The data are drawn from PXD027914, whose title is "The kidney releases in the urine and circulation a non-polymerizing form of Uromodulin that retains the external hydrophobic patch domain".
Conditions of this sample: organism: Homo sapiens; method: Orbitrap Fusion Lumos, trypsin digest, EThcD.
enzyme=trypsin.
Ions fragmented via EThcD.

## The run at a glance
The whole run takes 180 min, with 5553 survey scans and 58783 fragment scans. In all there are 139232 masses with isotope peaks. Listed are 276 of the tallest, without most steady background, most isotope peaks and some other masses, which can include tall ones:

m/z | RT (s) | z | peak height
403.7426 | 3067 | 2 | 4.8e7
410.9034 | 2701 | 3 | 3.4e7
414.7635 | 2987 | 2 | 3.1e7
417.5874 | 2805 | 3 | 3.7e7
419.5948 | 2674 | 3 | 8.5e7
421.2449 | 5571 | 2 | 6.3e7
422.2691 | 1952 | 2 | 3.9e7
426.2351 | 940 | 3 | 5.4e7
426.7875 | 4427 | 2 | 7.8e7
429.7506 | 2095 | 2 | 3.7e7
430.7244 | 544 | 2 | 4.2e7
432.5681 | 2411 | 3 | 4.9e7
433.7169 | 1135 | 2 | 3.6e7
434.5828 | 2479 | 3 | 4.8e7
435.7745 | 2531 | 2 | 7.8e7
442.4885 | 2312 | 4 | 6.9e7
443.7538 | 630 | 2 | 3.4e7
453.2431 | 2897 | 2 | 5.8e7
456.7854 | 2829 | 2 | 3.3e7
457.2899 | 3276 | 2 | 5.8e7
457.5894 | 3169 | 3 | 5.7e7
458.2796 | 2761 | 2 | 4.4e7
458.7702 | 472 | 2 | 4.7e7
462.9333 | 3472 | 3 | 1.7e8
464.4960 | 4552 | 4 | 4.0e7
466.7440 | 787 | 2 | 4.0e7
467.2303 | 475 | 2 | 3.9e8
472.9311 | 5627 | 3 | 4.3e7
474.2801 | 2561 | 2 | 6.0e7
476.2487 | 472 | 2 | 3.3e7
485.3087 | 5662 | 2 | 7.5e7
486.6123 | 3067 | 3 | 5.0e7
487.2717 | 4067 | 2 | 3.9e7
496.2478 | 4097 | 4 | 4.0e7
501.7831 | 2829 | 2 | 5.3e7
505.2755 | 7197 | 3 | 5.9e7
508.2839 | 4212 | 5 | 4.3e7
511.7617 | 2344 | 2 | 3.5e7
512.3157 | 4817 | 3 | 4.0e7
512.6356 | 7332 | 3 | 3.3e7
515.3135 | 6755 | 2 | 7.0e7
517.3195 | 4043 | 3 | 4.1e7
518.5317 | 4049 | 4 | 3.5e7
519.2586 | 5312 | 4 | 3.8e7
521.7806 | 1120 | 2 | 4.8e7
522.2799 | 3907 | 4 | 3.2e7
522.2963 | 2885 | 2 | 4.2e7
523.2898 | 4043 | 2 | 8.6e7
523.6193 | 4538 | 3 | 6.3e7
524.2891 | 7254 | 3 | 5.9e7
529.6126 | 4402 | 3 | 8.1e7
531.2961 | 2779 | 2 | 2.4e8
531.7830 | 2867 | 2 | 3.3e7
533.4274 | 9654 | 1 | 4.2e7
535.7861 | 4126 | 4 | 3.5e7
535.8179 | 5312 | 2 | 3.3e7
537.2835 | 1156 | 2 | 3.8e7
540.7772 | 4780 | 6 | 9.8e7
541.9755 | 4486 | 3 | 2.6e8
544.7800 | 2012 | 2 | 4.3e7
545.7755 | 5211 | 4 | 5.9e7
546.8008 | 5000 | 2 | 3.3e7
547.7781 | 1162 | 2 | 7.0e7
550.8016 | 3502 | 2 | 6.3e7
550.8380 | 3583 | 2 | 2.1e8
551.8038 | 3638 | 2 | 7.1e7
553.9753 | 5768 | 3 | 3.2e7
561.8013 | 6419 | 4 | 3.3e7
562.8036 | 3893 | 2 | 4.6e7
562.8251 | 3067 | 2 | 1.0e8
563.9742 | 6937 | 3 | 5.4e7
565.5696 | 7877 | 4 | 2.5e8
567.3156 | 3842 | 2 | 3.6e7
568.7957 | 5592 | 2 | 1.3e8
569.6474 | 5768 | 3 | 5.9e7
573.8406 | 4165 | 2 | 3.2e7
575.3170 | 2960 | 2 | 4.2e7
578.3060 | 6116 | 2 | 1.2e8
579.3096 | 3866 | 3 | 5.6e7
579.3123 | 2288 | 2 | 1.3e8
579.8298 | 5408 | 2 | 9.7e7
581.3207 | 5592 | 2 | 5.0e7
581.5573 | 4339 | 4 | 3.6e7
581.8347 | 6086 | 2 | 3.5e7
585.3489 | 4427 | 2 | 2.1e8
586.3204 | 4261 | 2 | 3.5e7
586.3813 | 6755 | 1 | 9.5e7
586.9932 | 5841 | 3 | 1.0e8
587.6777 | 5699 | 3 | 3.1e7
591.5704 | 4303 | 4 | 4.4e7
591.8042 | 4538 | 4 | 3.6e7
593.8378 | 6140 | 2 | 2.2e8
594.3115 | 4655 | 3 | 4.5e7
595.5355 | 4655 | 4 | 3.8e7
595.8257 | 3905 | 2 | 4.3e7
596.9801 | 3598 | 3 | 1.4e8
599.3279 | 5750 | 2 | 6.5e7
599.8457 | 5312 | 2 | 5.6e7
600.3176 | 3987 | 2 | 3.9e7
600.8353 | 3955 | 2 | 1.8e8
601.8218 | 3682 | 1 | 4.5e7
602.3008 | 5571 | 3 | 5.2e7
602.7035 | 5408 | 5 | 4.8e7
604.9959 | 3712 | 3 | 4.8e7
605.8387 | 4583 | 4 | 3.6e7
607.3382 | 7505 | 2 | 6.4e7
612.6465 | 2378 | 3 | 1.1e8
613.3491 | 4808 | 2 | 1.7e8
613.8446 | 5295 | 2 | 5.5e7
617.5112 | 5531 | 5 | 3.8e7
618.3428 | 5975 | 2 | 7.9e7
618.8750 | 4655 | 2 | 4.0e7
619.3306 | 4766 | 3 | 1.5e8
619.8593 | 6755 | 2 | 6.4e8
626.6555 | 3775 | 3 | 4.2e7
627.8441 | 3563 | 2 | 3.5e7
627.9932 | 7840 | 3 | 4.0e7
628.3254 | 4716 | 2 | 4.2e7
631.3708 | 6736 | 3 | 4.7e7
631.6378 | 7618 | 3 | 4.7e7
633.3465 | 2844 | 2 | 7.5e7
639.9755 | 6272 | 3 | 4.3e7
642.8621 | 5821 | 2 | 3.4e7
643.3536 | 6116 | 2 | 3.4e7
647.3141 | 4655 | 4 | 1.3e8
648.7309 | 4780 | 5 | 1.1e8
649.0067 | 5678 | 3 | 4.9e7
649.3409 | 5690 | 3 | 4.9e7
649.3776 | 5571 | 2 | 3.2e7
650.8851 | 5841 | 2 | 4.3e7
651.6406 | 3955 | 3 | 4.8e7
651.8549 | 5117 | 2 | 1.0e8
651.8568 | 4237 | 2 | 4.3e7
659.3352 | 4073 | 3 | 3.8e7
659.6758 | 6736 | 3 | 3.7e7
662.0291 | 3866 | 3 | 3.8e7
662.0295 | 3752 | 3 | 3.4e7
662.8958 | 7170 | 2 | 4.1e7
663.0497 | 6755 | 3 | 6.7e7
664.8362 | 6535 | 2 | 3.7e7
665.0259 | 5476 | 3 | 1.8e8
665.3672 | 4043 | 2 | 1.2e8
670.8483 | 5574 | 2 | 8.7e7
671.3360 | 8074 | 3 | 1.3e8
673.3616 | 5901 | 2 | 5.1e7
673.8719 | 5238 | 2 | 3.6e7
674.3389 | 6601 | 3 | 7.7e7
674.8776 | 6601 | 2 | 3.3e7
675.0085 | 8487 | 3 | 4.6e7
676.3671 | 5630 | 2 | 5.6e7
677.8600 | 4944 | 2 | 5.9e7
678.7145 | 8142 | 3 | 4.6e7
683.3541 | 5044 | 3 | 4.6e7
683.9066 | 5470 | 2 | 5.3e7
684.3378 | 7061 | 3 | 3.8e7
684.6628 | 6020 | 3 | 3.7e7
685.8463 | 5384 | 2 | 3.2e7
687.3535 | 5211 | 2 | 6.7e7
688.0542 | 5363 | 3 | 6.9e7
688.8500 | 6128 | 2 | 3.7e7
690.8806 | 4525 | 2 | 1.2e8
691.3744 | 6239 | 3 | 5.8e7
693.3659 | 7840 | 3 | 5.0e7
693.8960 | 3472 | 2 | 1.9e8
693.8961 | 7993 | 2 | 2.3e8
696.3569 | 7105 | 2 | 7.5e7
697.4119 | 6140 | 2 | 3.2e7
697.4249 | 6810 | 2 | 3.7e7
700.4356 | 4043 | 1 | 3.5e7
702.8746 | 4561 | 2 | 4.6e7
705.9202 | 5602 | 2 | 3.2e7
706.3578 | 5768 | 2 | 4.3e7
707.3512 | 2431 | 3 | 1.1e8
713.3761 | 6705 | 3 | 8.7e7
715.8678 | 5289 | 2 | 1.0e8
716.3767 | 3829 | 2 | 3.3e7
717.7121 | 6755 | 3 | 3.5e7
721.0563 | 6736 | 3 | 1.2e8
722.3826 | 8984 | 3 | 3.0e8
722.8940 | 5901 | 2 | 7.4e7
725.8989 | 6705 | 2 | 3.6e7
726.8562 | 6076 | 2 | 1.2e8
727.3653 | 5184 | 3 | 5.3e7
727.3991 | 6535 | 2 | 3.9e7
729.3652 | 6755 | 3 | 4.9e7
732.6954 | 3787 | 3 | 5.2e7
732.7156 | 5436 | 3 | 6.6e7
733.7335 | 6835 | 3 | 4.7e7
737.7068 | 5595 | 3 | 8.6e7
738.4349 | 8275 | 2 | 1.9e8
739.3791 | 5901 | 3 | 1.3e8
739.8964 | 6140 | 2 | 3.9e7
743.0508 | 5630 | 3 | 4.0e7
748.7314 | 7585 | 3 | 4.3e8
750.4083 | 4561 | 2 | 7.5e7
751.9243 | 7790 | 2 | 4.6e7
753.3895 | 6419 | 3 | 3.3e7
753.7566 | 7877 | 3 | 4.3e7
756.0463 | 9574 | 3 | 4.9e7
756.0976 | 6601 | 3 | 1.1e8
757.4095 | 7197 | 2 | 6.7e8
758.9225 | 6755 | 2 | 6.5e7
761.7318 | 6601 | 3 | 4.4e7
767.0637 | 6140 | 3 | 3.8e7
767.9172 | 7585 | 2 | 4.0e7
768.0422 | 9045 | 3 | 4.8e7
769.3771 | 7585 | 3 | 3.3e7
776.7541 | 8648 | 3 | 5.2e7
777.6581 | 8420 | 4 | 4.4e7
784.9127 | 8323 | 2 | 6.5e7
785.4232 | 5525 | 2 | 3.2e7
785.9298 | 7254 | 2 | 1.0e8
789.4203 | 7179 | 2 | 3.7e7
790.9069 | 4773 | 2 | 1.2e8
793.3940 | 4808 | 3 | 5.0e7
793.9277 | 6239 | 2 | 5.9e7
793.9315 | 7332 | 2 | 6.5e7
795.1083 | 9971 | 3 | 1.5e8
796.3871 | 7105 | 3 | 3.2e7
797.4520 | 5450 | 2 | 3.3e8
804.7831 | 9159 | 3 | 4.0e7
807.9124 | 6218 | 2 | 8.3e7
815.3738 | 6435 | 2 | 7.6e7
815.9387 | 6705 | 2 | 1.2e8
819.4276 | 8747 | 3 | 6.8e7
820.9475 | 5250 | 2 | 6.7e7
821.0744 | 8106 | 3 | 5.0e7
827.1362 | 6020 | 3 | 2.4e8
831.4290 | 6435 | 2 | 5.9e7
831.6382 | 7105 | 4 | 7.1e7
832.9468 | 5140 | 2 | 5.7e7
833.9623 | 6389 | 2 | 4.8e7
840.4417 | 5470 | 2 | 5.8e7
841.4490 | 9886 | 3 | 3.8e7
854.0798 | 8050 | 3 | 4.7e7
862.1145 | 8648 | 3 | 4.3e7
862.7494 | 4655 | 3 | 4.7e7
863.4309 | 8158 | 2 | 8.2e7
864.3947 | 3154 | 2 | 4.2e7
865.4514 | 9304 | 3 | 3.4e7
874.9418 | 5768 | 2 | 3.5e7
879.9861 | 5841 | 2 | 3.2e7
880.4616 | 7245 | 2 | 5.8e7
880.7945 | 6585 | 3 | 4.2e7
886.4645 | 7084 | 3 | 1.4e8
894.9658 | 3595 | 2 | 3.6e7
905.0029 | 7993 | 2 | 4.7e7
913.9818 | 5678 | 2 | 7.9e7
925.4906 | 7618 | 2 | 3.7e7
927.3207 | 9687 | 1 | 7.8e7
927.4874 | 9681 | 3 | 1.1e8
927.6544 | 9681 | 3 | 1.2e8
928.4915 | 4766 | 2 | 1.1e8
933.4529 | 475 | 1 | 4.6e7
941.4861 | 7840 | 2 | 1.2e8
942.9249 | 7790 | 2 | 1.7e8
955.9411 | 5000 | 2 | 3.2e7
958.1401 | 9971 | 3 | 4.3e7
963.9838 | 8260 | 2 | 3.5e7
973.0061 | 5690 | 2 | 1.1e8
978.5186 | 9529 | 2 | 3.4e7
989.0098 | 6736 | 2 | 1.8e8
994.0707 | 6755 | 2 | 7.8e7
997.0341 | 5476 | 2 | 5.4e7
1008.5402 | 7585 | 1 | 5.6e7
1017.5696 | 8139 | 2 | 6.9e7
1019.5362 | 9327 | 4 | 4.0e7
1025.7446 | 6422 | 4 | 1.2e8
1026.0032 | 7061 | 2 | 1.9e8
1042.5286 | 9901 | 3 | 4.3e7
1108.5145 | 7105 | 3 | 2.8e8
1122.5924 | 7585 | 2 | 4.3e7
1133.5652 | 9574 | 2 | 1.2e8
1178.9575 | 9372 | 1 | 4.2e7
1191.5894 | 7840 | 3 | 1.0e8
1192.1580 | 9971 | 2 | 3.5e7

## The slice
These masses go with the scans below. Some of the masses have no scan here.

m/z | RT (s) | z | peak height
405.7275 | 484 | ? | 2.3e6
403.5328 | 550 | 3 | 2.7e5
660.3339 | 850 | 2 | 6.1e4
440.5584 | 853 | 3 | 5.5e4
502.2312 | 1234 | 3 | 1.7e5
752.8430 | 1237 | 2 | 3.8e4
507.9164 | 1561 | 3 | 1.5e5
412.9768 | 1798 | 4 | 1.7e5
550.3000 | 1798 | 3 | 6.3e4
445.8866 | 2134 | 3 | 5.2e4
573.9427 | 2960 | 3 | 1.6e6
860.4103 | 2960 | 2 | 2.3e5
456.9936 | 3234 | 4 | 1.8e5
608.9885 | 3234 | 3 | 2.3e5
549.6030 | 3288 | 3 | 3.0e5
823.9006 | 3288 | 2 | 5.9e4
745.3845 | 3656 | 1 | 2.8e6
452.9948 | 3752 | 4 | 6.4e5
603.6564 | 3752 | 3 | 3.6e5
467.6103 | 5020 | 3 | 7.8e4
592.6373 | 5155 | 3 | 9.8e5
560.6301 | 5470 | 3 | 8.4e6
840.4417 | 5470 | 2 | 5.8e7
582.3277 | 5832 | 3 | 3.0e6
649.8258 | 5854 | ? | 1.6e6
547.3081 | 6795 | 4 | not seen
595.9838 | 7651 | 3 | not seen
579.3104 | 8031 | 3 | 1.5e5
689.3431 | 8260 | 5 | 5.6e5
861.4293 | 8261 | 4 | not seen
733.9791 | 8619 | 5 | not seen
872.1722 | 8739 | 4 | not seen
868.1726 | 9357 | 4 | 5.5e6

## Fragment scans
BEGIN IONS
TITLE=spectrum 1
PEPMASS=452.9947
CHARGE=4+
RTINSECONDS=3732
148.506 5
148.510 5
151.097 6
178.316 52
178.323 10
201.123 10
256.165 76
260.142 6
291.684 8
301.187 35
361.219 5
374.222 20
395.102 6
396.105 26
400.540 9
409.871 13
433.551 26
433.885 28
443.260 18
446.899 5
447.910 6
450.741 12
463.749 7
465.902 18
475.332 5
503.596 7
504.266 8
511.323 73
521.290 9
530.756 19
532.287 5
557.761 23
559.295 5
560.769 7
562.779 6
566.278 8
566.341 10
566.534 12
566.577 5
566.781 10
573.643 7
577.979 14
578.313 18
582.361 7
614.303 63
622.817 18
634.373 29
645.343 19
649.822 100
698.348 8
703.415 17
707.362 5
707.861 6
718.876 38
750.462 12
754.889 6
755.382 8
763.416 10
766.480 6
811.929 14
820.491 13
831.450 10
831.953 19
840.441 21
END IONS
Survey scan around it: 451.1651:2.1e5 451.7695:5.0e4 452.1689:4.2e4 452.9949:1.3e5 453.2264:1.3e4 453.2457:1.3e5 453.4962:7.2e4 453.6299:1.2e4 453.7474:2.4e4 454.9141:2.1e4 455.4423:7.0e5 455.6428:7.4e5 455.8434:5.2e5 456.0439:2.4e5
Interpretation: MKPFIEHC(+57.02)ALAPLPGK (0.99)
Explained peaks: y3 +PGK (301.187), y3²⁺ (151.097), y5 +PL (511.323), y5²⁺ (256.165), y6 +A (582.361), y6²⁺ (291.684), y8 +AL (766.480), y10²⁺ +HC(+57.02) (532.287), z6 (566.341), z8 +AL (750.462), z12²⁺ (645.343), z13²⁺ +F (718.876), z15²⁺ +KP (831.450), b2 +MK (260.142), b4 +PF (504.266), b9²⁺ (557.761), b10²⁺ +L (614.303), b10³⁺ (409.871), b11²⁺ +A (649.822), b11³⁺ (433.551), b12²⁺ +P (698.348), b12³⁺ (465.902), b13²⁺ +L (754.889), b13³⁺ (503.596), c3 +MKP (374.222), c4 +F (521.290), c5 +I (634.373), c6 +E (763.416), c7²⁺ +H (450.741), c8²⁺ +C(+57.02) (530.756), c9²⁺ +A (566.278), c10²⁺ +L (622.817), c14²⁺ (811.929), c15²⁺ +G (840.441), b11³⁺ M+1 (433.885), z15²⁺ M+1 (831.953)

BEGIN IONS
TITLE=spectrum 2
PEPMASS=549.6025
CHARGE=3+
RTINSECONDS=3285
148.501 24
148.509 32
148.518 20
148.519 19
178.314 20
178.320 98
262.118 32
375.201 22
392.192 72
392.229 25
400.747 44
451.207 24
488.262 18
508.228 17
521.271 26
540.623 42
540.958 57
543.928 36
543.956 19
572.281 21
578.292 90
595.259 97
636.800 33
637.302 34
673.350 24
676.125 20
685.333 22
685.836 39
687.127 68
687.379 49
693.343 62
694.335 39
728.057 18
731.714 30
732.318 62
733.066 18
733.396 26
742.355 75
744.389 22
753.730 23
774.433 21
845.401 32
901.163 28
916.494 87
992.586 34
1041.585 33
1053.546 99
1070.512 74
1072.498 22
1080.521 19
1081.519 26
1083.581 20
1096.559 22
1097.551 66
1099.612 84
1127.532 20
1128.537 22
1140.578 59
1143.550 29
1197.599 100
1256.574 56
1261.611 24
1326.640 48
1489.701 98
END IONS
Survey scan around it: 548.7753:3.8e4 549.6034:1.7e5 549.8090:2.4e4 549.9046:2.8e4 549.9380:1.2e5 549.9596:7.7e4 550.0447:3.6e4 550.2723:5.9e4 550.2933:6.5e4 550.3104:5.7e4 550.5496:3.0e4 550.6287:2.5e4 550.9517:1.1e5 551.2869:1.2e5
Interpretation: FNLEGQPLHSGEYR (0.99)
Explained peaks: y10 (1143.550), y10²⁺ (572.281), y11²⁺ +E (636.800), y12²⁺ +L (693.343), z3 +EYR (451.207), z4 +G (508.228), z5 +S (595.259), z6 +H (732.318), z7 +L (845.401), z9 +QP (1070.512), z10 +G (1127.532), z11 +E (1256.574), z12²⁺ +L (685.333), z13²⁺ +N (742.355), b2 +FN (262.118), b3 +L (375.201), c3 +FNL (392.229), c4 +E (521.271), c5 +G (578.292), c8 +QPL (916.494), c9 +H (1053.546), c10 +S (1140.578), c11 +G (1197.599), c12 +E (1326.640), c13 +Y (1489.701), z10+H (1128.537), p-NH3³⁺ (543.928), y11²⁺ M+1 (637.302)

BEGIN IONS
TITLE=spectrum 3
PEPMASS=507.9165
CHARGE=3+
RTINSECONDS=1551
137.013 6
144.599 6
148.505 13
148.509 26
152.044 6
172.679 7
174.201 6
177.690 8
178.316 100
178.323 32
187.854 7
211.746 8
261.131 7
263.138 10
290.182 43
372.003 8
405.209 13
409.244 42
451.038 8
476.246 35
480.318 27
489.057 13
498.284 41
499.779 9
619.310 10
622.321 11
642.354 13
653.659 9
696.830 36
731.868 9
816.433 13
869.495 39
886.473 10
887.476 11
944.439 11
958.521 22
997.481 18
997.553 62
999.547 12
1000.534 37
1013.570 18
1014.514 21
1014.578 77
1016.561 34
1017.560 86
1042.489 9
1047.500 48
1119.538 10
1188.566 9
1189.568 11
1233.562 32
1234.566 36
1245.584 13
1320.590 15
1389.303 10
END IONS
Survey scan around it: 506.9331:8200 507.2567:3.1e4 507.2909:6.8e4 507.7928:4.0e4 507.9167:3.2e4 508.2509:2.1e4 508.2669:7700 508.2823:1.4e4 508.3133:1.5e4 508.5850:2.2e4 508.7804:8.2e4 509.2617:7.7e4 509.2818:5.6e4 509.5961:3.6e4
Interpretation: KGSDAEPTTHFGFK (0.99)
Explained peaks: z5 (619.310), z9 (1047.500), z11 +DA (1233.562), z12 +S (1320.590), c3 +KGS (290.182), c4 +D (405.209), c5 +A (476.246), c11 (1188.566), c12 +G (1245.584), c13²⁺ +F (696.830), z10+H (1119.538), z11+H (1234.566), c11 M+1 (1189.568)

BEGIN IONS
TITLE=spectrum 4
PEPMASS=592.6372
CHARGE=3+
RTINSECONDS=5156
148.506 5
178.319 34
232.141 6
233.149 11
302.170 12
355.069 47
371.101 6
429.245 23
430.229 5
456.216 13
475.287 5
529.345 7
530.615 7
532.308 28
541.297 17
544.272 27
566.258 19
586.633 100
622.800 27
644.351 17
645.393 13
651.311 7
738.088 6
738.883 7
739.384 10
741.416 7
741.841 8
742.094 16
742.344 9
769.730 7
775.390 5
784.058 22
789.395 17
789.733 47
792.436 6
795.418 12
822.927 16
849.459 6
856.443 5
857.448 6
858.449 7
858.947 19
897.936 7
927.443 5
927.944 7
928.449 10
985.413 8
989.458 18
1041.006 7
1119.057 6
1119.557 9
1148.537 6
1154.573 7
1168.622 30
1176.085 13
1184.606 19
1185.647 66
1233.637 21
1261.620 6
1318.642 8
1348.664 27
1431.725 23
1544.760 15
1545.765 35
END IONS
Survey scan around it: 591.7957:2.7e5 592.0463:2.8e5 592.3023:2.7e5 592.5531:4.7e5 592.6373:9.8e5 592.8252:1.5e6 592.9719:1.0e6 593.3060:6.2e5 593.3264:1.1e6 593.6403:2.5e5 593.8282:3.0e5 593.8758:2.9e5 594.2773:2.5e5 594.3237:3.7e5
Interpretation: DAPKDWPTGYIGINTK (0.75); else DAPKDWPTGYLGINTK (0.25)
I/L variants: identical fragment masses.
Explained peaks (top candidate): y4 (475.287), y5 +G (532.308), y6 +I (645.393), y14²⁺ (795.418), y14³⁺ (530.615), z2 +TK (232.141), z7 (792.436), z8 +G (849.459), z11 +WPT (1233.637), z12 +D (1348.664), z13²⁺ +K (738.883), z15²⁺ +AP (822.927), b8²⁺ (456.216), b10²⁺ +GY (566.258), b11²⁺ +I (622.800), b12²⁺ +G (651.311), c4 (429.245), c5 +D (544.272), c8 +WPT (928.449), c10 +GY (1148.537), c11 +I (1261.620), c12 +G (1318.642), c13 +I (1431.725), c14 +N (1545.765), z2+H (233.149), c8-H (927.443), c14-H (1544.760), p-H2O³⁺ (586.633), z13²⁺ M+1 (739.384)

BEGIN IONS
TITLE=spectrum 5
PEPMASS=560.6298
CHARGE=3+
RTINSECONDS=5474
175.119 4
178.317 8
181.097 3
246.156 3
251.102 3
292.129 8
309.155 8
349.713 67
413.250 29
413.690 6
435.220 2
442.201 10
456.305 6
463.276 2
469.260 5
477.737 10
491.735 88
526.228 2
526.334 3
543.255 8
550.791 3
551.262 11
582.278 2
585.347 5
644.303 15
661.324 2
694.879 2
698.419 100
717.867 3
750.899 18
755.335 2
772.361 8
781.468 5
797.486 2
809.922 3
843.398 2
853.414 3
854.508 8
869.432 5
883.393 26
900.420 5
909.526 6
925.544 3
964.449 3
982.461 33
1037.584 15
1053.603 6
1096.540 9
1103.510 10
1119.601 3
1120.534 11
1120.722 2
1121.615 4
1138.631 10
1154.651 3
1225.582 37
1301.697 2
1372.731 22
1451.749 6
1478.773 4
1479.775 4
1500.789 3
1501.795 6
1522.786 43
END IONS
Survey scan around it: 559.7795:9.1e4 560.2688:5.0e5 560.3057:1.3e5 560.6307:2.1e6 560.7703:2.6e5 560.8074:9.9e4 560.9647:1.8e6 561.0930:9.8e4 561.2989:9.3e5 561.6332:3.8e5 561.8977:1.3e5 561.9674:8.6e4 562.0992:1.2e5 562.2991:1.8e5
Interpretation: YQAYTQAGVPELLAR (0.99)
Explained peaks: y1 +R (175.119), y2 +A (246.156), y6 (698.419), y6²⁺ (349.713), y7 +V (797.486), y8 +G (854.508), y9 +A (925.544), y9²⁺ (463.276), y10 +Q (1053.603), y11 +T (1154.651), y13²⁺ +AY (694.879), z4 (456.305), z5 +E (585.347), z7 +VP (781.468), z9 +AG (909.526), z10 +Q (1037.584), z11 +T (1138.631), z12 +Y (1301.697), z13 +A (1372.731), z14 +Q (1500.789), z14²⁺ (750.899), b2 +YQ (292.129), b4 +AY (526.228), b6 +TQ (755.335), b8 +AG (883.393), b9 +V (982.461), c1 +Y (181.097), c2 +Q (309.155), c4 +AY (543.255), c5 +T (644.303), c6 +Q (772.361), c7 +A (843.398), c8 +G (900.420), c10 +VP (1096.540), c11 +E (1225.582), c13 +LL (1451.749), c14 +A (1522.786), z14+H (1501.795), b9-H2O (964.449)

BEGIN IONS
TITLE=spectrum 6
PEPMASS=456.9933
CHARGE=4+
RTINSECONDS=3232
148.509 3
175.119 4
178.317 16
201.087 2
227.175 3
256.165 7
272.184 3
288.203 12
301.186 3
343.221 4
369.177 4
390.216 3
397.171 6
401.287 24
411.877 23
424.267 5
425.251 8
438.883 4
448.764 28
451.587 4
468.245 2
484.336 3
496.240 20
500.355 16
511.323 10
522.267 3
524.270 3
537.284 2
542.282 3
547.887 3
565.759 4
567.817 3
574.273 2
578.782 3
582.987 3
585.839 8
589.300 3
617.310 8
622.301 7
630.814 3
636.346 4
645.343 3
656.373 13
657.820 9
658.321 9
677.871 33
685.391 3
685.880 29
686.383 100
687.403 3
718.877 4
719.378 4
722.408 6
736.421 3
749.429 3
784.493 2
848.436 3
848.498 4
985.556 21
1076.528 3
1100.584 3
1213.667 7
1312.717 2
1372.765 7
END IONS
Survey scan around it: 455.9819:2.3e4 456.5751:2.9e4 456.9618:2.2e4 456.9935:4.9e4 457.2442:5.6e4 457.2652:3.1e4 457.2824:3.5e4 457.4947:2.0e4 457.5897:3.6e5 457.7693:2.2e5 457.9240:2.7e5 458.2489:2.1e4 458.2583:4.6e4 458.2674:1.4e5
Relative to scan 1, this peptide measures about 15.99 Da heavier. Shared peaks include that scan's y3, y5, y5²⁺, z12²⁺ and z13²⁺. Moved by the same mass, divided by the ion's charge: that scan's b9²⁺ to 565.759, b10²⁺ to 622.301, b11²⁺ to 657.820, b11³⁺ to 438.883, c3 to 390.216.
Interpretation: M(+15.99)KPFIEHC(+57.02)ALAPLPGK (0.90)
Explained peaks: y3 +PGK (301.186), y5 +PL (511.323), y5²⁺ (256.165), z12²⁺ (645.343), z13²⁺ +F (718.877), b9²⁺ (565.759), b10²⁺ +L (622.301), b11²⁺ +A (657.820), b11³⁺ (438.883), c3 +M(+15.99)KP (390.216), c4 +F (537.284), c9²⁺ (574.273), c10²⁺ +L (630.814), c15²⁺ (848.436), b11²⁺ M+1 (658.321), z13²⁺ M+1 (719.378)

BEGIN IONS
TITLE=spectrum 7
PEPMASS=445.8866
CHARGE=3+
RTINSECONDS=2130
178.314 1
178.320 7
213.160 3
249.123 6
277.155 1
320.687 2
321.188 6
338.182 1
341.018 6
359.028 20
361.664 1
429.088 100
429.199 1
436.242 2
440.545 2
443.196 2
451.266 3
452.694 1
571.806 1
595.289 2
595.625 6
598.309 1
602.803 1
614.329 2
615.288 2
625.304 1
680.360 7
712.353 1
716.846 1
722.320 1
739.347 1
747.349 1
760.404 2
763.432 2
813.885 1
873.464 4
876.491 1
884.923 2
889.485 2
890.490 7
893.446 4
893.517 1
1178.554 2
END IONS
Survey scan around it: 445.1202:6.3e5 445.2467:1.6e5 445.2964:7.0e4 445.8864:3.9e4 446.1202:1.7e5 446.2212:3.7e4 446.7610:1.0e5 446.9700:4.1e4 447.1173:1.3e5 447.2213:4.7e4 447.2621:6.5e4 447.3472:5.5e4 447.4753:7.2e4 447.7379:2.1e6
Interpretation: DHLQNNYLYR (0.90)
Explained peaks: y2 +YR (338.182), y3 +L (451.266), y4 +Y (614.329), z4 (598.309), z5 +N (712.353), z9²⁺ (602.803), b6 (722.320), b6²⁺ (361.664), b7²⁺ +Y (443.196), c5 (625.304), c6 +N (739.347), c9 +YLY (1178.554)

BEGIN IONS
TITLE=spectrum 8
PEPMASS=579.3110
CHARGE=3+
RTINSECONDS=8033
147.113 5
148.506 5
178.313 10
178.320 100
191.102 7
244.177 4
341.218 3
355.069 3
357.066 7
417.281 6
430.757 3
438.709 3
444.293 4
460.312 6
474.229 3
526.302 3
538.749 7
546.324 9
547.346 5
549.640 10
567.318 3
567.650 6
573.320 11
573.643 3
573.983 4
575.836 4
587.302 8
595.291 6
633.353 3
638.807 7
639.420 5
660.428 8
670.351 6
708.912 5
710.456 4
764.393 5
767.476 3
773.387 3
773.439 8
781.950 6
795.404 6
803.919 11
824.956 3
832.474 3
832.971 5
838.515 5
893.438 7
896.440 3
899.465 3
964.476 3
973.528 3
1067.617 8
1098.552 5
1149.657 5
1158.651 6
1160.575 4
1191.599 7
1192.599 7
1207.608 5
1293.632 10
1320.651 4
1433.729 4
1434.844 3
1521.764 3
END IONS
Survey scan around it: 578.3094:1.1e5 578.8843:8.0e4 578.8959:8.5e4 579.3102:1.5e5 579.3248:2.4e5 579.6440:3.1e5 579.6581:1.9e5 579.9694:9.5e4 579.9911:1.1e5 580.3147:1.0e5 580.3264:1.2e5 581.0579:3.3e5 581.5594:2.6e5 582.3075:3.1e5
Interpretation: KASLESMEAEISSLLK (0.99)
Explained peaks: y1 +K (147.113), y4 +SLL (460.312), y5 +S (547.346), y6 +I (660.428), y8²⁺ +AE (430.757), z2 +LK (244.177), z4 +SL (444.293), z9 (973.528), z11 +SM (1191.599), z12 +E (1320.651), z13 +L (1433.729), b8²⁺ (438.709), b9²⁺ +A (474.229), b10²⁺ +E (538.749), b11²⁺ +I (595.291), b12²⁺ +S (638.807), b15²⁺ +SLL (795.404), c4 (417.281), c5 +E (546.324), c6 +S (633.353), c7 +M (764.393), c8 +E (893.438), c9 +A (964.476), c12 +EIS (1293.632), c15²⁺ +SLL (803.919), z14+H (1521.764), z11 M+1 (1192.599)

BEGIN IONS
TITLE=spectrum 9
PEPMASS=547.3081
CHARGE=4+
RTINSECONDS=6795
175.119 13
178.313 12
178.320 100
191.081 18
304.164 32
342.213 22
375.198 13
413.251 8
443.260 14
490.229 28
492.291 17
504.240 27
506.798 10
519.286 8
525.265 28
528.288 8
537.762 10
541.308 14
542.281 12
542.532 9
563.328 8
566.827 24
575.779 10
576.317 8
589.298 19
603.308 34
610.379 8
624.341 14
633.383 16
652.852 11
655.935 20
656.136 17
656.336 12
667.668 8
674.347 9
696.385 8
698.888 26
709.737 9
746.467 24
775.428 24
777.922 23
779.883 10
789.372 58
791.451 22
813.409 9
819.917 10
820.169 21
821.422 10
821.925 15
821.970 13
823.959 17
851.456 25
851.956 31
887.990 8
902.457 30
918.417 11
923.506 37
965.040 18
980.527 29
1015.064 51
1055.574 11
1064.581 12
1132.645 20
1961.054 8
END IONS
Interpretation: IPNAQLHIIDDGHLFLITR (0.99)
Explained peaks: y1 +R (175.119), y13²⁺ (775.428), z5 (633.383), z6 +L (746.467), z9 +DGH (1055.574), z9²⁺ (528.288), z12²⁺ +IID (698.888), z14²⁺ +LH (823.959), z15²⁺ +Q (887.990), z16²⁺ +A (923.506), z17²⁺ +N (980.527), c3 +IPN (342.213), c4 +A (413.251), c5 +Q (541.308), c7 +LH (791.451), c10 +IID (1132.645), c10²⁺ (566.827), c11²⁺ +D (624.341), c12²⁺ +G (652.852), c14²⁺ +HL (777.922), c15²⁺ +F (851.456), c18²⁺ +LIT (1015.064), z17+H (1961.054), b9-NH3²⁺ (492.291), c15²⁺ M+1 (851.956)

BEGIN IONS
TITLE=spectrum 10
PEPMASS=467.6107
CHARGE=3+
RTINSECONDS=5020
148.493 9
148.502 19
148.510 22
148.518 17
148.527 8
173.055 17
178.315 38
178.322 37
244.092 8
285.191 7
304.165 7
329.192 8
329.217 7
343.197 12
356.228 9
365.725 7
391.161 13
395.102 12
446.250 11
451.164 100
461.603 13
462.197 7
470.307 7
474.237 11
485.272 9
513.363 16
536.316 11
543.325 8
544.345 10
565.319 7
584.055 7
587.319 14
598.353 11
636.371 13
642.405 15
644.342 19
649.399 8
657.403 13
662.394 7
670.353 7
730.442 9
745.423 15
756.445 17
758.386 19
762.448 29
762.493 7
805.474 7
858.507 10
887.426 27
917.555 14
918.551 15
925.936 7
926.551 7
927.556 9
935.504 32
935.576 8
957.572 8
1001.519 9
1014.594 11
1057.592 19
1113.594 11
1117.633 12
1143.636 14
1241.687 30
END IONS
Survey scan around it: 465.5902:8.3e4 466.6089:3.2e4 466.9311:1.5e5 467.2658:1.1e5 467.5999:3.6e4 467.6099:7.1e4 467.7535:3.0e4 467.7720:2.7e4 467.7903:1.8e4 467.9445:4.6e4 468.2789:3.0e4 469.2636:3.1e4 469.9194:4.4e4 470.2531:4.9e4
Interpretation: LPGAELFLVGEKK (0.99)
Explained peaks: z6 (657.403), z8 +LF (917.555), z10 +AE (1117.633), c3 +LPG (285.191), c4 +A (356.228), c5 +E (485.272), c6 +L (598.353), c7 +F (745.423), c8 +L (858.507), c9 +V (957.572), c10 +G (1014.594), c11 +E (1143.636), c12²⁺ +K (636.371), z7+H (805.474), p-H2O³⁺ (461.603), z8 M+1 (918.551)

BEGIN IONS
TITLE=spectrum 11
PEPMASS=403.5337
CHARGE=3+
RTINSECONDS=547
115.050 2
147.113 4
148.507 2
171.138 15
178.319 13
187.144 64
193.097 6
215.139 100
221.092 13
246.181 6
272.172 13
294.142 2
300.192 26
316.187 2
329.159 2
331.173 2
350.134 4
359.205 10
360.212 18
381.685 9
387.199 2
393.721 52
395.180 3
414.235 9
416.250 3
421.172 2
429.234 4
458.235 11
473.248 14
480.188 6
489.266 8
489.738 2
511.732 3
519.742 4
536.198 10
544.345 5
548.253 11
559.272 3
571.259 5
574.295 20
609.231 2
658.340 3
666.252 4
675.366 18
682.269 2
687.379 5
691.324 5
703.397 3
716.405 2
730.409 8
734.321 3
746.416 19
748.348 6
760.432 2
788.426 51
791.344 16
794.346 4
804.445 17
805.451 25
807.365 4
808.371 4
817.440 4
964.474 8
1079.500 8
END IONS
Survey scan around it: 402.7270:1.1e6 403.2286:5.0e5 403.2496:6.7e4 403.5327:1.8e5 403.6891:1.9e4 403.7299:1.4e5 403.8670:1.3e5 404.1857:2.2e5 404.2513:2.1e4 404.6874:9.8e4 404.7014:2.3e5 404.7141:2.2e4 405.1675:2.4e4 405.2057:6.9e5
Interpretation: IGDIKGESM(+15.99)DK (0.90)
Explained peaks: y1 +K (147.113), y6 (682.269), y9²⁺ +DIK (519.742), y10²⁺ +G (548.253), z4 (480.188), z5 +E (609.231), z6 +G (666.252), z7 +K (794.346), z9²⁺ +DI (511.732), c4 (416.250), c5 +K (544.345), c7 +GE (730.409), c8 +S (817.440), c9 +M(+15.99) (964.474), c10 +D (1079.500)
Likely interfering peptide: TITNEVK (2+, m/z 402.73): b2 (215.139), y2 (246.181), b3 (316.187), y4 (489.266), b5 (559.272), b6 (658.340), y6 (703.397)

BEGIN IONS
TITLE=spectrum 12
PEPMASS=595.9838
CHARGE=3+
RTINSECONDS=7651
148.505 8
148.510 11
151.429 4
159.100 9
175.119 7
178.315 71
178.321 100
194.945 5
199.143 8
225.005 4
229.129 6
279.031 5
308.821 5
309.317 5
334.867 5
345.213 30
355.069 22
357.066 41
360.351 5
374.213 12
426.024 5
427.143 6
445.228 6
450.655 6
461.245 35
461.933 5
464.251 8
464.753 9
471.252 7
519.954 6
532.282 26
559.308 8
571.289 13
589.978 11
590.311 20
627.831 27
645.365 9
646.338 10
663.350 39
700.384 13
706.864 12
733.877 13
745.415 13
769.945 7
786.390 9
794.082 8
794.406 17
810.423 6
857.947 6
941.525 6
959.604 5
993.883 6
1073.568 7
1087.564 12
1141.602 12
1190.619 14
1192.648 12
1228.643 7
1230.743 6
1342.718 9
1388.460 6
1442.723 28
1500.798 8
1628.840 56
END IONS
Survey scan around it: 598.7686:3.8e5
Interpretation: VVEDVSQLAEALASAQR (0.99)
Explained peaks: y1 +R (175.119), y3 +AQ (374.213), y4 +S (461.245), y5 +A (532.282), y6 +L (645.365), y15²⁺ (794.406), z1 +R (159.100), z4 +SAQ (445.228), z7 +ALA (700.384), z11 (1141.602), z12 +S (1228.643), z14 +DV (1442.723), z15²⁺ +E (786.390), b2 +VV (199.143), c3 +VVE (345.213), c5 +DV (559.308), c6 +S (646.338), c10 (1087.564), c13 +ALA (1342.718), c15 +SA (1500.798), c16 +Q (1628.840), p-H2O³⁺ (589.978), p-NH3³⁺ (590.311)

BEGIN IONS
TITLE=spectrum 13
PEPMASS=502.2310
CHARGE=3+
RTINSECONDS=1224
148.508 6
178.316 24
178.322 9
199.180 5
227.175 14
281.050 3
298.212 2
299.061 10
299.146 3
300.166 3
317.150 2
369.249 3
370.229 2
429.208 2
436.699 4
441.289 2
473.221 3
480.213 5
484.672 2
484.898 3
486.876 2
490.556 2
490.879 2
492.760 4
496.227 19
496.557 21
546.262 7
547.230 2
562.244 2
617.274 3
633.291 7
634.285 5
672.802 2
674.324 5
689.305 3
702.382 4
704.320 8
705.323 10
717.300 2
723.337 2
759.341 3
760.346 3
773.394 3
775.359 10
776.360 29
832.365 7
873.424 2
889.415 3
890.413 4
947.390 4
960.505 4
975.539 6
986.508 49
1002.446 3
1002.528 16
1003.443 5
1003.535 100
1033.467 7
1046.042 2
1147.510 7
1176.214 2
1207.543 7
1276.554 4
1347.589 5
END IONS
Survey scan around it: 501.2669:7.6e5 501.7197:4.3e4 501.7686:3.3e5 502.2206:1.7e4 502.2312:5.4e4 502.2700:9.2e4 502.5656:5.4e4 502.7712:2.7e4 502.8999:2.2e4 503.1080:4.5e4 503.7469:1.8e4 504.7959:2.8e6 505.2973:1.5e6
Interpretation: GSHLFDTNSGNEAR (0.99)
Explained peaks: y5 (546.262), y6 +S (633.291), y6²⁺ (317.150), z4 (473.221), z6 +SG (617.274), z8 +TN (832.365), z9 +D (947.390), z11 +LF (1207.543), z12²⁺ +H (672.802), b8²⁺ (436.699), b9²⁺ +S (480.213), c3 +GSH (299.146), c6 +LFD (674.324), c8 +TN (889.415), c10 +SG (1033.467), c11 +N (1147.510), c12 +E (1276.554), c13 +A (1347.589), y10-NH3²⁺ (547.230), p-H2O³⁺ (496.227), p-NH3³⁺ (496.557), c8 M+1 (890.413)
Likely interfering peptide: LIAAAEEER (2+, m/z 501.27): b2 (227.175), b3 (298.212), b4 (369.249), y4 (562.244), y6 (704.320), y7 (775.359)

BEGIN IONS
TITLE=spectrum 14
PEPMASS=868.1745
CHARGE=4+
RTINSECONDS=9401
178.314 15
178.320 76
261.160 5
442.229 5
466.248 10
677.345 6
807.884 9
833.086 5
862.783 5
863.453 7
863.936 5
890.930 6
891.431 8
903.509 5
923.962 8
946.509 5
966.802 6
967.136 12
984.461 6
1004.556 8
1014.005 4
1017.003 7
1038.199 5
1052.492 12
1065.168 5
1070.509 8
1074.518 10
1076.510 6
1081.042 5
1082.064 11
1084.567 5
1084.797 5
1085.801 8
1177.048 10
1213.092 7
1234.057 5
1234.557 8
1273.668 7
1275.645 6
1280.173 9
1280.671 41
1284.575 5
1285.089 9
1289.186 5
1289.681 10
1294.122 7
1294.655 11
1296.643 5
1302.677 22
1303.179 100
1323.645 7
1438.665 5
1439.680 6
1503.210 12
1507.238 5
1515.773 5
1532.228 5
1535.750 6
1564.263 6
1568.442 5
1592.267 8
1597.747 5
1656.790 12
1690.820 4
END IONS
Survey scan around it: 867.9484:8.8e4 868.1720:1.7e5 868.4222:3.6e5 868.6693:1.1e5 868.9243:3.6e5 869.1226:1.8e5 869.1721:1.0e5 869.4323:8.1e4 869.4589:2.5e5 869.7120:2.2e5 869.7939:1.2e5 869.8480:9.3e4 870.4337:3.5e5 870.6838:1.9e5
Interpretation: FIMGNPLLTDTFHADRWDYLYSLQPGGGER (0.65); else FIMGNPLLTDTFHADRWDYLYSIQPGGGER (0.25)
I/L variants: identical fragment masses.
Explained peaks (top candidate): y28³⁺ (1070.509), z12 (1323.645), z13 +D (1438.665), z15²⁺ +RW (890.930), z18²⁺ +HAD (1052.492), z21²⁺ +DTF (1234.057), z22²⁺ +T (1284.575), z26²⁺ (1503.210), z28³⁺ +MG (1065.168), b2 +FI (261.160), b24³⁺ (966.802), c4 (466.248), c6 +NP (677.345), c8 +LL (903.509), c9 +T (1004.556), c15 (1690.820), c16²⁺ +R (923.962), c17²⁺ +W (1017.003), c18²⁺ +D (1074.518), c21²⁺ +YLY (1294.122), c28²⁺ (1592.267), c29²⁺ +E (1656.790), z13+H (1439.680), z15²⁺ M+1 (891.431), b24³⁺ M+1 (967.136), z21²⁺ M+1 (1234.557)

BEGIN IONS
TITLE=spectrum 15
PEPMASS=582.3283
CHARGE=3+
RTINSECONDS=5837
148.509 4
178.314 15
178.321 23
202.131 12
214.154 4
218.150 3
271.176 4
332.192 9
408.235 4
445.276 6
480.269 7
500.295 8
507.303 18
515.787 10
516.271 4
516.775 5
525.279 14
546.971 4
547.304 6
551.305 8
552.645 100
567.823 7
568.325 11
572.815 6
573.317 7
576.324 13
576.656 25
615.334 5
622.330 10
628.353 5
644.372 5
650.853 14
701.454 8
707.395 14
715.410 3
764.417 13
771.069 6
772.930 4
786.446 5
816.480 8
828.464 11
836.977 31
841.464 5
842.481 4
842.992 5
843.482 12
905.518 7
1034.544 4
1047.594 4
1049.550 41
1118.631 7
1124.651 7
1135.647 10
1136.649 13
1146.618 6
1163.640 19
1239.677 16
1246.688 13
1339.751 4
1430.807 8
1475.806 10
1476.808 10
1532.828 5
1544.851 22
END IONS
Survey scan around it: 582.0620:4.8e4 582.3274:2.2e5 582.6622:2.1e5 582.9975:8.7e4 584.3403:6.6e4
Interpretation: VPGHVDAVLAAAQALNKA (0.99)
Explained peaks: y2 +KA (218.150), y3 +N (332.192), y4 +L (445.276), y6 +QA (644.372), y7 +A (715.410), y8 +A (786.446), z2 +KA (202.131), z5 +ALN (500.295), z6 +Q (628.353), z9 +AAA (841.464), z12 +AVL (1124.651), z13 +D (1239.677), z15 +HV (1475.806), z16 +G (1532.828), b10²⁺ (480.269), b11²⁺ +A (515.787), b12²⁺ +A (551.305), b13²⁺ +Q (615.334), b14²⁺ +A (650.853), b15²⁺ +L (707.395), b16²⁺ +N (764.417), b17²⁺ +K (828.464), c2 +VP (214.154), c3 +G (271.176), c4 +H (408.235), c5 +V (507.303), c6 +D (622.330), c9 +AVL (905.518), c11 +AA (1047.594), c12 +A (1118.631), c13 +Q (1246.688), c15 +AL (1430.807), c16 +N (1544.851), c16²⁺ (772.930), c17²⁺ +K (836.977), z14+H (1339.751), z15+H (1476.808), p-H2O³⁺ (576.324), p-NH3³⁺ (576.656)

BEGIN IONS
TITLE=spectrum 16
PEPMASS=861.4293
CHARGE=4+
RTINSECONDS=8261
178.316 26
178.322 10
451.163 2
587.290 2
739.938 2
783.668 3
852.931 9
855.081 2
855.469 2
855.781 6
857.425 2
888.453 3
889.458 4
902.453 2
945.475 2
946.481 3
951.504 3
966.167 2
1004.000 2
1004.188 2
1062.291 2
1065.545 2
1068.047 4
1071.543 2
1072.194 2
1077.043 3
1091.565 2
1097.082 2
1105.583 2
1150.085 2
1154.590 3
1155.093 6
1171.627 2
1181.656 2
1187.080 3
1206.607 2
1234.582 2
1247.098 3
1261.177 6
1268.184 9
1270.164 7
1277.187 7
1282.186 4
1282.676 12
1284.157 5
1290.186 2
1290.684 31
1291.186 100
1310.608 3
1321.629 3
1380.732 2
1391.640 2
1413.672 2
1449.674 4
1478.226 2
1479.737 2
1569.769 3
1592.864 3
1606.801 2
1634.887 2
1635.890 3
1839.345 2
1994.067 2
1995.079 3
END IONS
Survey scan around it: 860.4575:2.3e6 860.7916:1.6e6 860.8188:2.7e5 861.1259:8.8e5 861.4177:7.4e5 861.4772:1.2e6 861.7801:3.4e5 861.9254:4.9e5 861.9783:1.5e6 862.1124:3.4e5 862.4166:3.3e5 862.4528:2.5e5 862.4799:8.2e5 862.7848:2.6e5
Interpretation: QSGTVKWFNDEKGFGFITPESGPDLFVHFR (0.90)
Explained peaks: z9 (1071.543), z18²⁺ (1004.000), z19²⁺ +K (1068.047), z22²⁺ +NDE (1247.098), z24²⁺ +WF (1413.672), c8 (951.504), c9 +N (1065.545), c21²⁺ (1187.080), c24²⁺ +GPD (1321.629), c28²⁺ (1569.769)

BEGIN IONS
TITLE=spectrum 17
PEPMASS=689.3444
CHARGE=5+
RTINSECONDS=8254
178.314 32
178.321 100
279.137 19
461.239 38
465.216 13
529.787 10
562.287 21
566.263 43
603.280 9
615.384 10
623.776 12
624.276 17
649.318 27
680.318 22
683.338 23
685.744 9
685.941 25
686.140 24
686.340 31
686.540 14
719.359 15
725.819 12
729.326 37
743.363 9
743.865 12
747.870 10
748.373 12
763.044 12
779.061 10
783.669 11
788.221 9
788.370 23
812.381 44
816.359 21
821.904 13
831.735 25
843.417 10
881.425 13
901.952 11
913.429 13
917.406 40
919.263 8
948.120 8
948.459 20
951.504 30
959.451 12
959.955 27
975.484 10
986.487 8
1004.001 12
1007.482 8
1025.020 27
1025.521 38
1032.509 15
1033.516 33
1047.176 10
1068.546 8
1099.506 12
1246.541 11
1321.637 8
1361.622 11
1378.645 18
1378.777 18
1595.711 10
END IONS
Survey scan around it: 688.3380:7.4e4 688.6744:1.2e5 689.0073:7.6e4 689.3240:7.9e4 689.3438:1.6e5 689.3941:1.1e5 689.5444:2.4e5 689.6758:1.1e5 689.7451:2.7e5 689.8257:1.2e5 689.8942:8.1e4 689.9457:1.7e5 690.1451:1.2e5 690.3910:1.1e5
Same neutral mass as scan 16, in a different charge state and at about the same time. The peaks in common include that scan's c8, c24²⁺ and z18²⁺.
Interpretation: QSGTVKWFNDEKGFGFITPESGPDLFVHFR (0.90)
Explained peaks: y24³⁺ (948.120), z13²⁺ (743.363), z16²⁺ +GFI (901.952), z17²⁺ +F (975.484), z18²⁺ +G (1004.001), z22³⁺ (831.735), b25³⁺ (913.429), c8 (951.504), c12²⁺ (719.359), c13²⁺ +G (747.870), c24²⁺ (1321.637), c24³⁺ (881.425), p-H2O⁵⁺ (685.744), p-NH3⁵⁺ (685.941), p-NH3⁵⁺ M+1 (686.140), p-NH3⁵⁺ M+2 (686.340), p-NH3⁵⁺ M+3 (686.540), z13²⁺ M+1 (743.865), c13²⁺ M+1 (748.373), y24³⁺ M+1 (948.459)

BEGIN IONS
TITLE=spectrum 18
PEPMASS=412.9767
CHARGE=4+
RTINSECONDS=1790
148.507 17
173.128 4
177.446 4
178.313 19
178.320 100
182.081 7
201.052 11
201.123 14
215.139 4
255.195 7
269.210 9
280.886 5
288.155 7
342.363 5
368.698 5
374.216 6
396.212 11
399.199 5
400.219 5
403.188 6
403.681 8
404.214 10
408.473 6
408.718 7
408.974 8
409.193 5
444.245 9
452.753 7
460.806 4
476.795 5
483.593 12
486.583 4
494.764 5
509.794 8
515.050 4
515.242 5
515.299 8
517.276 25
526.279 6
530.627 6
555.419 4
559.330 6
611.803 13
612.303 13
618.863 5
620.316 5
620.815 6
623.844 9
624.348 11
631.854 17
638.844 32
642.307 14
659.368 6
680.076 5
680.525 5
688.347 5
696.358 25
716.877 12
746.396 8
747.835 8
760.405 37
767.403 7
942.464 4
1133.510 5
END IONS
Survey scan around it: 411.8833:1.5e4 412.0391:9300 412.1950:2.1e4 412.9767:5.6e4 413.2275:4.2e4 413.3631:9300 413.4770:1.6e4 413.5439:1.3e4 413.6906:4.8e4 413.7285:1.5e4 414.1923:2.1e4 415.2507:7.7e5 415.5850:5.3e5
Interpretation: VTDAHLHLLVC(+57.02)DKK (0.98)
Explained peaks: y10²⁺ (631.854), y12³⁺ +DA (483.593), y13³⁺ +T (517.276), z3 +DKK (374.216), z6 +LVC(+57.02) (746.396), z10²⁺ (623.844), z11²⁺ +A (659.368), z12²⁺ +D (716.877), z13²⁺ +T (767.403), b2 +VT (201.123), b8²⁺ (444.245), c4 (404.214), c7²⁺ +HLH (396.212), c8²⁺ +L (452.753), c11²⁺ +LVC(+57.02) (638.844), c12²⁺ +D (696.358), c13²⁺ +K (760.405), a2 (173.128), a3 (288.155), p-H2O⁴⁺ (408.473), p-NH3⁴⁺ (408.718), z10²⁺ M+1 (624.348)

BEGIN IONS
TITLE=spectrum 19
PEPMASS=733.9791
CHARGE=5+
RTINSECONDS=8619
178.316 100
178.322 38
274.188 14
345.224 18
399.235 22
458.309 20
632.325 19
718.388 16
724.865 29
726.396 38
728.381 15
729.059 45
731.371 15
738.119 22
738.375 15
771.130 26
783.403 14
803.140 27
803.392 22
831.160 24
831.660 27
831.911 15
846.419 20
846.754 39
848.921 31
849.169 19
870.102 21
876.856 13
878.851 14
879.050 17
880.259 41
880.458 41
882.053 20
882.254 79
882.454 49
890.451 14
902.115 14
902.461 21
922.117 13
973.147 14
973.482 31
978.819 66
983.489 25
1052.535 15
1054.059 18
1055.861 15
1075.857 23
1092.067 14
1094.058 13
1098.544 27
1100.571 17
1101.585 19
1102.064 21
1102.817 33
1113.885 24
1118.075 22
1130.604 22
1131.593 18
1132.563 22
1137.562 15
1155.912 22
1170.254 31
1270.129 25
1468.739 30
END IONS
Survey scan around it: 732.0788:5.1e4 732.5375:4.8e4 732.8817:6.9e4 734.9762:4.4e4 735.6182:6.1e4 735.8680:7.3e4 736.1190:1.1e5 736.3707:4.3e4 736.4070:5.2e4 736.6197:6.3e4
Interpretation: AIATEEKLADAHPAEDLLSLEGMDKDLAMELAVR (0.90)
Explained peaks: y2 +VR (274.188), y3 +A (345.224), y4 +L (458.309), y6 +ME (718.388), y13²⁺ (724.865), y31³⁺ (1137.562), z23³⁺ (846.419), z24³⁺ +A (870.102), z30³⁺ (1098.544), z32³⁺ +AT (1155.912), b16²⁺ (831.911), b26³⁺ (922.117), b28³⁺ +LA (983.489), c6 (632.325), c11 (1130.604), c21²⁺ (1118.075), c24³⁺ +GMD (846.754), c30³⁺ (1075.857), c33³⁺ +LAV (1170.254), b21-H2O²⁺ (1100.571)

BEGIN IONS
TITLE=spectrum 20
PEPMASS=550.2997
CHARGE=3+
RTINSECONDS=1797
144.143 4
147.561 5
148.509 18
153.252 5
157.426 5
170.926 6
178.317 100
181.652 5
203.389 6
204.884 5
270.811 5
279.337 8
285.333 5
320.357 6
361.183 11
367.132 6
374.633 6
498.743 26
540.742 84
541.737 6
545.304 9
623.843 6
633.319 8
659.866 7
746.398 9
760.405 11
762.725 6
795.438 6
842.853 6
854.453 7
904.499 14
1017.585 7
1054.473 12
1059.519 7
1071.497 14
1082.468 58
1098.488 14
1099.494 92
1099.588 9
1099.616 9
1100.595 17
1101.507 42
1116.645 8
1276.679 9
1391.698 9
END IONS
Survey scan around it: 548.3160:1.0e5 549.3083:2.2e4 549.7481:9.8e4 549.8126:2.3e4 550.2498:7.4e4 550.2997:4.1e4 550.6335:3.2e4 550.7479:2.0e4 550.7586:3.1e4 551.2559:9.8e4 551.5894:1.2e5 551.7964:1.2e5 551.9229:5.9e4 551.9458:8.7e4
The same neutral mass as scan 18, in a different charge state and at about the same time. Recurring here: scan 18's c13²⁺, z6 and z10²⁺.
Interpretation: VTDAHLHLLVC(+57.02)DKK (0.70)
Explained peaks: z5 (633.319), z6 +L (746.398), z10²⁺ (623.843), b10 (1099.616), c8 (904.499), c9 +L (1017.585), c10 +V (1116.645), c11 +C(+57.02) (1276.679), c12 +D (1391.698), c13²⁺ +K (760.405)

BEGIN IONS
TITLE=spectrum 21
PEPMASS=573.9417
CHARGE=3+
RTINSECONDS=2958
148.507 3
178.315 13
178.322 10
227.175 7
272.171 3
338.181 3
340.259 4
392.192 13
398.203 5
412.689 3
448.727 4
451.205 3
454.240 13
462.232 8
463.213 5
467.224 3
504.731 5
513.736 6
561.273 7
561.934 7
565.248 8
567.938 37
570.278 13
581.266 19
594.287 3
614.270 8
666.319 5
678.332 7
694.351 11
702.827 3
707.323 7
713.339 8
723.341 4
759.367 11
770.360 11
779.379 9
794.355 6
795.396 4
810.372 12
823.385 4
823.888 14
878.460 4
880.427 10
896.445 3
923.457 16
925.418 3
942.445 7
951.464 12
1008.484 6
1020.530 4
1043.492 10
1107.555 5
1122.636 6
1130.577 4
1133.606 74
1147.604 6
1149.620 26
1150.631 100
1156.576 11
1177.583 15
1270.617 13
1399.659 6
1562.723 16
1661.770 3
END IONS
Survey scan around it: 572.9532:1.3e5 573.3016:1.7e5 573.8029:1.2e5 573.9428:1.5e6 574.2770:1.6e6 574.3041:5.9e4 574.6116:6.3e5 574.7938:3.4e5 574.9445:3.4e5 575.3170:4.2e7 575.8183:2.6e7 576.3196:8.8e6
Interpretation: GELHC(+57.02)VGATTLNEYR (0.99)
Explained peaks: y2 +YR (338.181), y3 +E (467.224), y4 +N (581.266), y5 +L (694.351), y6 +T (795.396), y6²⁺ (398.203), y7 +T (896.445), y7²⁺ (448.727), z3 +EYR (451.205), z4 +N (565.248), z5 +L (678.332), z6 +T (779.379), z7 +T (880.427), z8 +A (951.464), z9 +G (1008.484), z10 +V (1107.555), z12²⁺ +HC(+57.02) (702.827), z13²⁺ +L (759.367), z14²⁺ +E (823.888), b8²⁺ (412.689), b9 +T (925.418), b9²⁺ (463.213), b10²⁺ +T (513.736), b11²⁺ +L (570.278), c4 (454.240), c5 +C(+57.02) (614.270), c6 +V (713.339), c7 +G (770.360), c9 +AT (942.445), c10 +T (1043.492), c11 +L (1156.576), c12 +N (1270.617), c13 +E (1399.659), c14 +Y (1562.723), y14-NH3²⁺ (823.385), b10-H2O²⁺ (504.731), b11-H2O²⁺ (561.273), p-H2O³⁺ (567.938)

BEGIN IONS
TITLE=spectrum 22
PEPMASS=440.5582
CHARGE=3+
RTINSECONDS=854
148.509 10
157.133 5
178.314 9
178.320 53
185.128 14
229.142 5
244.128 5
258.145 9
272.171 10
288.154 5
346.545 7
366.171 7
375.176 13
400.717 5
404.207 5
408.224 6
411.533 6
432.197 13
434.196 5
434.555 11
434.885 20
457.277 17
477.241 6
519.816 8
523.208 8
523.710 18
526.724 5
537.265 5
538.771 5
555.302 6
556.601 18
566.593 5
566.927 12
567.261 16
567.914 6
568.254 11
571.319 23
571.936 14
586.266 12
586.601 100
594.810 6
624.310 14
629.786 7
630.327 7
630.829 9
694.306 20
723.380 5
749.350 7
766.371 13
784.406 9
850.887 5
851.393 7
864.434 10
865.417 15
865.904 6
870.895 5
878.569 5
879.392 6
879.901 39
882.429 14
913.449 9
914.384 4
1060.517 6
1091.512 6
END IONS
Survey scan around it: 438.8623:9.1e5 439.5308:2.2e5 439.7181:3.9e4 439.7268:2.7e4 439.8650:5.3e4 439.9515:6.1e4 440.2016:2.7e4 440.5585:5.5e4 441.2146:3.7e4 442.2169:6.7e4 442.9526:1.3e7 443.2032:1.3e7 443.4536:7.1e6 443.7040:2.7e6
Interpretation: DKFETQNPNVK (0.99)
Explained peaks: y4 (457.277), y4²⁺ (229.142), y5 +N (571.319), y7²⁺ +TQ (400.717), y9²⁺ +FE (538.771), z5 (555.302), z7 +TQ (784.406), z8 +E (913.449), z9 +F (1060.517), z10²⁺ +K (594.810), b2 +DK (244.128), b6 (749.350), b6²⁺ (375.176), b7²⁺ +N (432.197), c3 +DKF (408.224), c4 +E (537.265), c6 +TQ (766.371), c9 +NPN (1091.512), b6-H2O²⁺ (366.171), p-H2O³⁺ (434.555), p-NH3³⁺ (434.885)

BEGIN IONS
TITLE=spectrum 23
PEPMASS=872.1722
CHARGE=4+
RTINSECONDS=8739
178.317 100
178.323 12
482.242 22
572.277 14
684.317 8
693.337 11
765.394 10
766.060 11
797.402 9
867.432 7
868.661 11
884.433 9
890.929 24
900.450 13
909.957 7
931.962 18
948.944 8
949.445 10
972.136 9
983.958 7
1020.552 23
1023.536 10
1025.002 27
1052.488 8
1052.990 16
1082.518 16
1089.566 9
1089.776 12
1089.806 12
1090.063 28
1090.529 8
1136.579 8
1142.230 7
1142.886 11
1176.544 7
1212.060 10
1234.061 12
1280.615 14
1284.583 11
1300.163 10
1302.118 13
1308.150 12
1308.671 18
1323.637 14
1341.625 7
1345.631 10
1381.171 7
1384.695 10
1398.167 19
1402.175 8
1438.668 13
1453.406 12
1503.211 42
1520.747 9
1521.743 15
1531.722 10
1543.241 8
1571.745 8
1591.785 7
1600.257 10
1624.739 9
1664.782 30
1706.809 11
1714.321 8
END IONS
Interpretation: FIM(+15.99)GNPLLTDTFHADRWDYLYSLQPGGGER (0.75); else FIM(+15.99)GNPLLTDTFHADRWDYLYSIQPGGGER (0.25)
I/L variants: identical fragment masses.
Explained peaks (top candidate): y6 (572.277), y9 +SLQ (900.450), z7 (684.317), z8 +L (797.402), z9 +S (884.433), z12 +YLY (1323.637), z13 +D (1438.668), z14 +W (1624.739), z15²⁺ +R (890.929), z17²⁺ +AD (983.958), z18²⁺ +H (1052.488), z20²⁺ +TF (1176.544), z21²⁺ +D (1234.061), z22²⁺ +T (1284.583), z26²⁺ (1503.211), z27²⁺ +G (1531.722), b24³⁺ (972.136), c4 (482.242), c6 +NP (693.337), c9 +LLT (1020.552), c13 (1520.747), c14 +A (1591.785), c15 +D (1706.809), c16²⁺ +R (931.962), c17²⁺ +W (1025.002), c18²⁺ +D (1082.518), c21²⁺ +YLY (1302.118), c22²⁺ +S (1345.631), c23²⁺ +L (1402.175), c26²⁺ +QPG (1543.241), c27²⁺ +G (1571.745), c28²⁺ +G (1600.257), c29²⁺ +E (1664.782), z18²⁺ M+1 (1052.990), c13 M+1 (1521.743)

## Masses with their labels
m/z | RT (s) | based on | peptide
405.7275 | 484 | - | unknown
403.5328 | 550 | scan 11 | IGDIKGESM(+15.99)DK
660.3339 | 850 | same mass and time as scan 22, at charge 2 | DKFETQNPNVK
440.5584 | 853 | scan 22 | DKFETQNPNVK
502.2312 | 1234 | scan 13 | GSHLFDTNSGNEAR
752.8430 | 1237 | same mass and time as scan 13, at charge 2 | GSHLFDTNSGNEAR
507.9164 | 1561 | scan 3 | KGSDAEPTTHFGFK
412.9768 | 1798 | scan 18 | VTDAHLHLLVC(+57.02)DKK
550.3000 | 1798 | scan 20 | VTDAHLHLLVC(+57.02)DKK (uncertain)
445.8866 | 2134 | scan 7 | DHLQNNYLYR
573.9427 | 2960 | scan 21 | GELHC(+57.02)VGATTLNEYR
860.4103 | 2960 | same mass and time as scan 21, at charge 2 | GELHC(+57.02)VGATTLNEYR
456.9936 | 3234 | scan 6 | M(+15.99)KPFIEHC(+57.02)ALAPLPGK
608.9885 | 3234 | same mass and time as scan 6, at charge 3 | M(+15.99)KPFIEHC(+57.02)ALAPLPGK
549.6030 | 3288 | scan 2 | FNLEGQPLHSGEYR
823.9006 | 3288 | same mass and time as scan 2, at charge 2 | FNLEGQPLHSGEYR
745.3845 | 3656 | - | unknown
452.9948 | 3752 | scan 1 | MKPFIEHC(+57.02)ALAPLPGK
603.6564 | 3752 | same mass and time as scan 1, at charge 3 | MKPFIEHC(+57.02)ALAPLPGK
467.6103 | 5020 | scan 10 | LPGAELFLVGEKK
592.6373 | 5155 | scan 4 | DAPKDWPTGYIGINTK (I or L uncertain)
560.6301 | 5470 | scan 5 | YQAYTQAGVPELLAR
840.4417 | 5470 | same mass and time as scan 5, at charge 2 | YQAYTQAGVPELLAR
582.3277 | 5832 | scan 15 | VPGHVDAVLAAAQALNKA
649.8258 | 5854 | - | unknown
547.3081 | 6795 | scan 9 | IPNAQLHIIDDGHLFLITR
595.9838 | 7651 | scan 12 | VVEDVSQLAEALASAQR
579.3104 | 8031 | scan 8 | KASLESMEAEISSLLK
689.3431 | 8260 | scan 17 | QSGTVKWFNDEKGFGFITPESGPDLFVHFR
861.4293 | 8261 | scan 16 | QSGTVKWFNDEKGFGFITPESGPDLFVHFR
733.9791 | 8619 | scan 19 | AIATEEKLADAHPAEDLLSLEGMDKDLAMELAVR
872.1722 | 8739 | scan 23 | FIM(+15.99)GNPLLTDTFHADRWDYLYSLQPGGGER (I or L uncertain)
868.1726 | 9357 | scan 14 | FIMGNPLLTDTFHADRWDYLYSLQPGGGER (I or L uncertain)